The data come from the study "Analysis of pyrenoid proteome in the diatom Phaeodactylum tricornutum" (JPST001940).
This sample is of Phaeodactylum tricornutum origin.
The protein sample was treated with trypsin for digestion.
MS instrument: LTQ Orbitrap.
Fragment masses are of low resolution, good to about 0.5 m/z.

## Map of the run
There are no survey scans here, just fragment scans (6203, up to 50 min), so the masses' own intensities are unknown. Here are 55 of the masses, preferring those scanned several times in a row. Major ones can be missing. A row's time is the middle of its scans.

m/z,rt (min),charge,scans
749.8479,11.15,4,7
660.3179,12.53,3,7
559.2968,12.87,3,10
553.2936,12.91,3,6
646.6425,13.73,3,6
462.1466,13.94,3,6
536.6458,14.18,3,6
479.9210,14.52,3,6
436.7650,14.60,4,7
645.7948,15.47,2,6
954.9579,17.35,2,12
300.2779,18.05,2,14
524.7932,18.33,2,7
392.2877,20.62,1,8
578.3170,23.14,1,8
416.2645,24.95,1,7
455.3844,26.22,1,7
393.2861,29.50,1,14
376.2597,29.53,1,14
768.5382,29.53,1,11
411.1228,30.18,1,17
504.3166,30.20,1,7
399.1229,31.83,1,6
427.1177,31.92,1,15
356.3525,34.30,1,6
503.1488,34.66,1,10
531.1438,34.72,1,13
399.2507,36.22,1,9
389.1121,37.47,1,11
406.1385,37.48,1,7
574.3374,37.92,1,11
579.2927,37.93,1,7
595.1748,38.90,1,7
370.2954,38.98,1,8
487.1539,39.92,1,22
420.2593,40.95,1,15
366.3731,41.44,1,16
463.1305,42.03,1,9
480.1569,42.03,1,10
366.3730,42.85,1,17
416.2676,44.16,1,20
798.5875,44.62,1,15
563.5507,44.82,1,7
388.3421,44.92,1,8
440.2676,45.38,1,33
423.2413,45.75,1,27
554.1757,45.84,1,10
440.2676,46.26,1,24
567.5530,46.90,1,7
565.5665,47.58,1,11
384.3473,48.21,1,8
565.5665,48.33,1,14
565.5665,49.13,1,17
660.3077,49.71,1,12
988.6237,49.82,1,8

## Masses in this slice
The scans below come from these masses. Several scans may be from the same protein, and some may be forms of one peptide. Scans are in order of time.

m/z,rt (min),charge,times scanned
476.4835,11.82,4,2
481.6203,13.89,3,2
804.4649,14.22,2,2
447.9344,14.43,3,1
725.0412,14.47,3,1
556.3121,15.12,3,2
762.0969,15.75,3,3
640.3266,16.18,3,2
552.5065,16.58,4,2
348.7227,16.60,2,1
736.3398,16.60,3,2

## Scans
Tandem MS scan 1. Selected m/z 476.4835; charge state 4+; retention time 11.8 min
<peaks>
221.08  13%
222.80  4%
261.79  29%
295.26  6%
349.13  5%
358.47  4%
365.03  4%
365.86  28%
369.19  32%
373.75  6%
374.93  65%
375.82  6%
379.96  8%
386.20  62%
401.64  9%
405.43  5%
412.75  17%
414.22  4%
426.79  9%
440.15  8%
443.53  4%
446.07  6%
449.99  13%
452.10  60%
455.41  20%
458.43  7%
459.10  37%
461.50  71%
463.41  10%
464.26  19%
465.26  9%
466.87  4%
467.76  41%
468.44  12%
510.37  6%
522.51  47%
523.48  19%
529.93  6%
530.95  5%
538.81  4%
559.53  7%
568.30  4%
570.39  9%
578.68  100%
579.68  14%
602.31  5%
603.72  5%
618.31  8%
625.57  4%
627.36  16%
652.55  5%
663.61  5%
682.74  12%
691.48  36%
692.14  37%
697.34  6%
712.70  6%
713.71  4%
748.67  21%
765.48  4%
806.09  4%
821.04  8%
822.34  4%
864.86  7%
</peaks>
Peak annotations:
| m/z | ion |
|---|---|
| 522.51 | y4 |
| 261.79 | y4²⁺ |
| 748.67 | y6 |
| 374.93 | y6²⁺ |
| 568.30 | b4 |
| 697.34 | b5 |
| 578.68 | b9²⁺ |
| 386.20 | b9³⁺ |
| 691.48 | b11²⁺ |
| 461.50 | b11³⁺ |
| 682.74 | b11-H2O²⁺ |
| 523.48 | y4 13C |
Proposed sequence: FYKEETKNDPEFVEK - strong
Source protein: Phosphoglycerate kinase (PGK1, Q9M7P7)

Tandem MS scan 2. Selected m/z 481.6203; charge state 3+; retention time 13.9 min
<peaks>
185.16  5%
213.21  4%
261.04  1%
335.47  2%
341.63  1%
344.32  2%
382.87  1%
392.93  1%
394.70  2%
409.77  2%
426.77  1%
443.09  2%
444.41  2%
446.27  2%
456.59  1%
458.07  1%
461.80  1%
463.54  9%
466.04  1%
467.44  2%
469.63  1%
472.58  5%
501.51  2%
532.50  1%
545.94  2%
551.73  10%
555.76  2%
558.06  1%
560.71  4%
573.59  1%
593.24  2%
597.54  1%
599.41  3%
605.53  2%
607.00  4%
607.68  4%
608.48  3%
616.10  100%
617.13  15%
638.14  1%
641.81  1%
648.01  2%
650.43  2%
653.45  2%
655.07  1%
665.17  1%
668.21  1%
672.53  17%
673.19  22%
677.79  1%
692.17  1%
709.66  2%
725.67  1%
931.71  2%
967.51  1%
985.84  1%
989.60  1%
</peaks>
Peak annotations:
| m/z | ion |
|---|---|
| 472.58 | y4 |
| 551.73 | y10²⁺ |
| 616.10 | y11²⁺ |
| 213.21 | b2 |
| 599.41 | b11²⁺ |
| 607.00 | y11-H2O²⁺ |
| 185.16 | a2 |
| 672.53 | y6 or y12²⁺ |
Proposed sequence: VLETSLKVTPEVK - very strong
Source protein: Uncharacterized protein (PHATRDRAFT_50236, B7GDE6)

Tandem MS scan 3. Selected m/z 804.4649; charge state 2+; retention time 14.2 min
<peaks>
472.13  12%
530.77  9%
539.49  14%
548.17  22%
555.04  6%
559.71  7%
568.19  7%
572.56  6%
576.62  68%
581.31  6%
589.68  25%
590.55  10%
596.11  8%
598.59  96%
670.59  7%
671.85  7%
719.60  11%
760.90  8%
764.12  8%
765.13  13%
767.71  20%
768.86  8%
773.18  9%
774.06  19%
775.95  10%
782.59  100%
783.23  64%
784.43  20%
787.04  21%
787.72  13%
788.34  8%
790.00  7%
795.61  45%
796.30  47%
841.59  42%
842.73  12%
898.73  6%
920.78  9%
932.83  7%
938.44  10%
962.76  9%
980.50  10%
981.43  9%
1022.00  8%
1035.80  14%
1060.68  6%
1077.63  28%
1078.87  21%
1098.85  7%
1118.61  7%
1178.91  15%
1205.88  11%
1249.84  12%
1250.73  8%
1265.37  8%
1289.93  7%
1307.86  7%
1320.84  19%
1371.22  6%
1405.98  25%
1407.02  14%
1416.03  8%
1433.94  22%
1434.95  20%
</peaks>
Peak annotations:
| m/z | ion |
|---|---|
| 841.59 | y8 |
| 548.17 | y10²⁺ |
| 598.59 | y11²⁺ |
| 719.60 | y13²⁺ |
| 1035.80 | b10 |
| 1249.84 | b12 |
| 1320.84 | b13 |
| 1433.94 | b14 |
| 670.59 | y6-NH3 |
| 1077.63 | y10-NH3 |
| 1307.86 | y12-NH3 |
| 1118.61 | b11-H2O |
| 1416.03 | b14-H2O |
| 795.61 | precursor-H2O²⁺ |
| 842.73 | y8 13C |
| 1250.73 | b12 13C |
| 1434.95 | b14 13C |
Proposed sequence: AVIETPRGPNTIAIR - very strong
Source protein: Uncharacterized protein (PHATRDRAFT_50214, B7GDC2)

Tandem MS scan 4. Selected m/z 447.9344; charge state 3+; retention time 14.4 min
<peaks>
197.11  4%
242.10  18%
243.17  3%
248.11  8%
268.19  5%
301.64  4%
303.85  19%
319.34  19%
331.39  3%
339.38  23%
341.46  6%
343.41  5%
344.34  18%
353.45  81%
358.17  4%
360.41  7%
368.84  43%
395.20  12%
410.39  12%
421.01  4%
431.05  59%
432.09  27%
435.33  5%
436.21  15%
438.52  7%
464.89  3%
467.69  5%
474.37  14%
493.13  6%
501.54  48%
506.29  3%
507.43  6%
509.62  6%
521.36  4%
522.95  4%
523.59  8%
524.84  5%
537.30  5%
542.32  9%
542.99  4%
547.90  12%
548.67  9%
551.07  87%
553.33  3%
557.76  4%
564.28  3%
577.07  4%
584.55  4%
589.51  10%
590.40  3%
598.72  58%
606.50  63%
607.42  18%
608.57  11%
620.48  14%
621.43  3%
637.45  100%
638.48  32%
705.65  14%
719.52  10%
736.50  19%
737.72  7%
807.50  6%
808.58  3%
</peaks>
Peak annotations:
| m/z | ion |
|---|---|
| 248.11 | y2 |
| 395.20 | y3 |
| 523.59 | y4 |
| 637.45 | y5 |
| 319.34 | y5²⁺ |
| 736.50 | y6 |
| 368.84 | y6²⁺ |
| 807.50 | y7 |
| 501.54 | y9²⁺ |
| 551.07 | y10²⁺ |
| 242.10 | b2 |
| 341.46 | b3 |
| 438.52 | b4 |
| 606.50 | b6 |
| 303.85 | b6²⁺ |
| 705.65 | b7 |
| 353.45 | b7²⁺ |
| 474.37 | b9²⁺ |
| 547.90 | b10²⁺ |
| 598.72 | b11²⁺ |
| 620.48 | y5-NH3 |
| 344.34 | b7-H2O²⁺ |
| 589.51 | b11-H2O²⁺ or b6-NH3 |
| 607.42 | b6 13C |
| 621.43 | y5-NH3 13C |
| 638.48 | y5 13C |
| 808.58 | y7 13C |
Proposed sequence: LKVPPAVNQFTK - very strong
Source protein: 60S ribosomal protein L7a (PHATRDRAFT_23079, B7GA10)

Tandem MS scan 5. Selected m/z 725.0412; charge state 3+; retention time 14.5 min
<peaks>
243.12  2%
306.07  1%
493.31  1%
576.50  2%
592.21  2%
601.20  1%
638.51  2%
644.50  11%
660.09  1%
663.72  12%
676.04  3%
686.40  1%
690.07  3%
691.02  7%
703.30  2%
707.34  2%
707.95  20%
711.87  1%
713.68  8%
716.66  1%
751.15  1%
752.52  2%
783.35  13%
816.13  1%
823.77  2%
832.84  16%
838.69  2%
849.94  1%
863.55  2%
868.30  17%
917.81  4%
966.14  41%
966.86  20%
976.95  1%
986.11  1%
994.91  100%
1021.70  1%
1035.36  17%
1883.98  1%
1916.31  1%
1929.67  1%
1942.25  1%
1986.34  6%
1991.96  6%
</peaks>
Peak annotations:
| m/z | ion |
|---|---|
| 576.50 | y6 |
| 783.35 | y15²⁺ |
| 832.84 | y16²⁺ |
| 868.30 | y17²⁺ |
| 917.81 | y18²⁺ |
| 966.14 | y19²⁺ |
| 644.50 | y19³⁺ |
| 994.91 | y20²⁺ |
| 663.72 | y20³⁺ |
| 638.51 | y19-H2O³⁺ |
Proposed sequence: NAGPVAVTIETTRGDDGALTSK - strong
Source protein: Uncharacterized protein (PHATRDRAFT_50236, B7GDE6)

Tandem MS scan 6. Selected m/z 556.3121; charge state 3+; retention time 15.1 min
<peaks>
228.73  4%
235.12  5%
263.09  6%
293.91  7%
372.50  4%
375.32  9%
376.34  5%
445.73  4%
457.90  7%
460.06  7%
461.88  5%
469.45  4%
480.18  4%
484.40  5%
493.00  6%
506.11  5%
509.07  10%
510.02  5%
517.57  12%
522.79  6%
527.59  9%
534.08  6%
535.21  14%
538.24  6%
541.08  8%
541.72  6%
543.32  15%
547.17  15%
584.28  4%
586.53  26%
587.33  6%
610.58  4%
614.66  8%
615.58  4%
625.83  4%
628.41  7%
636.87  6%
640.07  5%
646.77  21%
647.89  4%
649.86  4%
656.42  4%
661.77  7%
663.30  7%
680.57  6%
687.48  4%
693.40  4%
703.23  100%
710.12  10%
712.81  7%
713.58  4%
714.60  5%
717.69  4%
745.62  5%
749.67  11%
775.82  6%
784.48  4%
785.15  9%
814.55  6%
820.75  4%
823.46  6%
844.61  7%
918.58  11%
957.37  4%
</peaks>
Peak annotations:
| m/z | ion |
|---|---|
| 586.53 | y6 |
| 749.67 | y7 |
| 375.32 | y7²⁺ |
| 509.07 | y10²⁺ |
| 646.77 | y12²⁺ |
| 703.23 | y13²⁺ |
| 784.48 | y14²⁺ |
| 263.09 | b2 |
| 918.58 | b8 |
| 587.33 | y6 13C |
Proposed sequence: VYLKM(ox)PGLYPTLAGK - strong
Source protein: Photosystem II extrinsic protein U, chloroplastic (psbU, Q84XB6)

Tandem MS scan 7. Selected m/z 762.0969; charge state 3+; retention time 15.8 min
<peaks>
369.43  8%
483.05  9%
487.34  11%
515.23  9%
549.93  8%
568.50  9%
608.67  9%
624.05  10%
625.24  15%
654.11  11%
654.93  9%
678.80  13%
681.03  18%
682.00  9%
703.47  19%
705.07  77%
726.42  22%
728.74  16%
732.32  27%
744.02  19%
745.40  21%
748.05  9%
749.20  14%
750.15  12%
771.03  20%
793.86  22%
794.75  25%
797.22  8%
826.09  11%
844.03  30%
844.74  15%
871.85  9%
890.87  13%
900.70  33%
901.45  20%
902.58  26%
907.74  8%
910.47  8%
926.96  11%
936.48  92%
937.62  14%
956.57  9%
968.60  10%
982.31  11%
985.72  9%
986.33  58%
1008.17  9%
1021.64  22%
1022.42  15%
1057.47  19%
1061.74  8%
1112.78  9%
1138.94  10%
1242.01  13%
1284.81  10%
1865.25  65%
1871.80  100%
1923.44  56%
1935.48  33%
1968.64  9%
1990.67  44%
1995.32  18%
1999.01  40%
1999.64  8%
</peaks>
Peak annotations:
| m/z | ion |
|---|---|
| 793.86 | y14²⁺ |
| 844.03 | y15²⁺ |
| 900.70 | y16²⁺ |
| 936.48 | y17²⁺ |
| 985.72 | y18²⁺ |
| 705.07 | y20³⁺ |
| 728.74 | y21³⁺ |
| 549.93 | b12²⁺ |
| 1284.81 | b14 |
| 956.57 | b19²⁺ |
| 726.42 | y6-NH3 |
Proposed sequence: TAAAVALTGVDKADEKQLELLK - strong
Source protein: 60S ribosomal protein L7a (PHATRDRAFT_23079, B7GA10)

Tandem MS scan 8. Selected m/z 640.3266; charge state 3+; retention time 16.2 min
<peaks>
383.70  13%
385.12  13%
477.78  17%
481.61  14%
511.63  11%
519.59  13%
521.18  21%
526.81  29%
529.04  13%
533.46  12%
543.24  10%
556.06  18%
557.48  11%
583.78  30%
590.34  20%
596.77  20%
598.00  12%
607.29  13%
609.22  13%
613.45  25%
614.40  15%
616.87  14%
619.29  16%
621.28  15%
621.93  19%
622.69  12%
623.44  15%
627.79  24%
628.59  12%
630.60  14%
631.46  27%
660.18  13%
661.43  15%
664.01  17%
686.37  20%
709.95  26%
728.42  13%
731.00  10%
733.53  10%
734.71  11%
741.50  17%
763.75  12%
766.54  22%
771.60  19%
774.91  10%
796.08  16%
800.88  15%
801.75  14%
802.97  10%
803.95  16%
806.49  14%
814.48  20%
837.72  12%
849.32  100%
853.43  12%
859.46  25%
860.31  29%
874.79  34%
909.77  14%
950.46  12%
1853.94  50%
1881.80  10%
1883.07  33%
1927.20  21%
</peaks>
Peak annotations: no assignments
Proposed sequence: no confident match

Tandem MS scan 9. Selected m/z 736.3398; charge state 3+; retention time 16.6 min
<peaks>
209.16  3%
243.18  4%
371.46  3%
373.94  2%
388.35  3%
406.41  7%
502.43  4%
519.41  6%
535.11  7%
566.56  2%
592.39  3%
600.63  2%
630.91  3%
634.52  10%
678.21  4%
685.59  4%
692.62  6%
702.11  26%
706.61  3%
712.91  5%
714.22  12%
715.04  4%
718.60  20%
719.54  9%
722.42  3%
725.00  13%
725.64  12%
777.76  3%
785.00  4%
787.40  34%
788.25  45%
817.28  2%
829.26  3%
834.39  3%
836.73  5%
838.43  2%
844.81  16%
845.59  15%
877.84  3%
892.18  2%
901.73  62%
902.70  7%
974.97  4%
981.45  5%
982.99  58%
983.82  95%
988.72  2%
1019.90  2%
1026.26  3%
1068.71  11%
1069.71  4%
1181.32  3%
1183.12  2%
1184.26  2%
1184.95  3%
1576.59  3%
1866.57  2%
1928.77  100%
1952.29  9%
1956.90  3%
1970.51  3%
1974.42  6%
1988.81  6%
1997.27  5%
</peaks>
Peak annotations:
| m/z | ion |
|---|---|
| 834.39 | y7 |
| 1068.71 | y9 |
| 535.11 | y9²⁺ |
| 592.39 | y10²⁺ |
| 685.59 | y11²⁺ |
| 714.22 | y12²⁺ |
| 787.40 | y13²⁺ |
| 901.73 | y15²⁺ |
| 982.99 | y16²⁺ |
| 243.18 | b2 |
| 406.41 | b3 |
| 519.41 | b4 |
| 634.52 | b5 |
| 838.43 | b7 |
| 388.35 | b3-H2O |
| 502.43 | b4-NH3 |
| 844.81 | y14²⁺ or b14-NH3²⁺ |
| 1069.71 | y9 13C |
Proposed sequence: NKYIDFGWDSFSDEEKAR - very strong
Source protein: Protein fucoxanthin chlorophyll a/c protein (PTTT1_LOCUS16897, A0A8J9S4P9)

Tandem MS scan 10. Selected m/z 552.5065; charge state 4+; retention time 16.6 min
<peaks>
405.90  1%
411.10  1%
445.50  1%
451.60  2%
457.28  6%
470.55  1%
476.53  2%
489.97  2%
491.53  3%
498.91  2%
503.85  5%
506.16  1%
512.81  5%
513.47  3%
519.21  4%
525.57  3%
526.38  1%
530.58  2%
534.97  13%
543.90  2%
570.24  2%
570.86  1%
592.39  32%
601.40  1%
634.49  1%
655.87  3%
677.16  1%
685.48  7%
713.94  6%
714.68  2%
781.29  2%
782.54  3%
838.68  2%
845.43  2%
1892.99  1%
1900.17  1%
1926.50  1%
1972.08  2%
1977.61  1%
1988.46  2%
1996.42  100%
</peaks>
The same neutral mass as scan 9, in a different charge state and at about the same time. Recurring here: that scan's b4, y9²⁺, y10²⁺, y11²⁺ and y12²⁺.
Peak annotations:
| m/z | ion |
|---|---|
| 534.97 | y9²⁺ |
| 592.39 | y10²⁺ |
| 685.48 | y11²⁺ |
| 457.28 | y11³⁺ |
| 713.94 | y12²⁺ |
| 655.87 | y16³⁺ |
| 519.21 | b4 |
| 781.29 | b6 |
| 512.81 | b8²⁺ |
| 570.24 | b9²⁺ |
Proposed sequence: NKYIDFGWDSFSDEEKAR - very strong
Source protein: Protein fucoxanthin chlorophyll a/c protein (PTTT1_LOCUS16897, A0A8J9S4P9)

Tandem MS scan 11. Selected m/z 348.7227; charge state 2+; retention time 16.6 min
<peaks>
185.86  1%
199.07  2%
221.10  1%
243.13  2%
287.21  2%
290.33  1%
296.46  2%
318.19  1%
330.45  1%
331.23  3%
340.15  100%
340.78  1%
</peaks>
Peak annotations: no assignments
Proposed sequence: none found

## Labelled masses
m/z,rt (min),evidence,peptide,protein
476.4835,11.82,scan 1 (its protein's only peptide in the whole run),FYKEETKNDPEFVEK,PGK1 (rests on one peptide)
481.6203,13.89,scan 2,VLETSLKVTPEVK,Uncharacterized protein (B7GDE6)
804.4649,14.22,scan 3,AVIETPRGPNTIAIR,Uncharacterized protein (B7GDC2)
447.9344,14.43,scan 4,LKVPPAVNQFTK,60S ribosomal protein L7a (B7GA10)
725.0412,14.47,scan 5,NAGPVAVTIETTRGDDGALTSK,Uncharacterized protein (B7GDE6)
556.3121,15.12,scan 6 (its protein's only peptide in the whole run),VYLKM(ox)PGLYPTLAGK,psbU (rests on one peptide)
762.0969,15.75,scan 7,TAAAVALTGVDKADEKQLELLK,60S ribosomal protein L7a (B7GA10)
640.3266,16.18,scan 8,unknown,-
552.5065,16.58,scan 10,NKYIDFGWDSFSDEEKAR,Protein fucoxanthin chlorophyll a/c protein (A0A8J9S4P9)
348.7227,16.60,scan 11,unknown,-
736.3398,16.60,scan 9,NKYIDFGWDSFSDEEKAR,Protein fucoxanthin chlorophyll a/c protein (A0A8J9S4P9)

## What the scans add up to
- Scans 2 and 5: 2 peptides of Uncharacterized protein (PHATRDRAFT_50236, B7GDE6). These scans cover residues 31-52 and 76-88 of its 264 residues.
- Scans 4 and 7: 2 peptides of 60S ribosomal protein L7a (PHATRDRAFT_23079, B7GA10). These scans cover residues 66-77 and 187-208 of its 259 residues.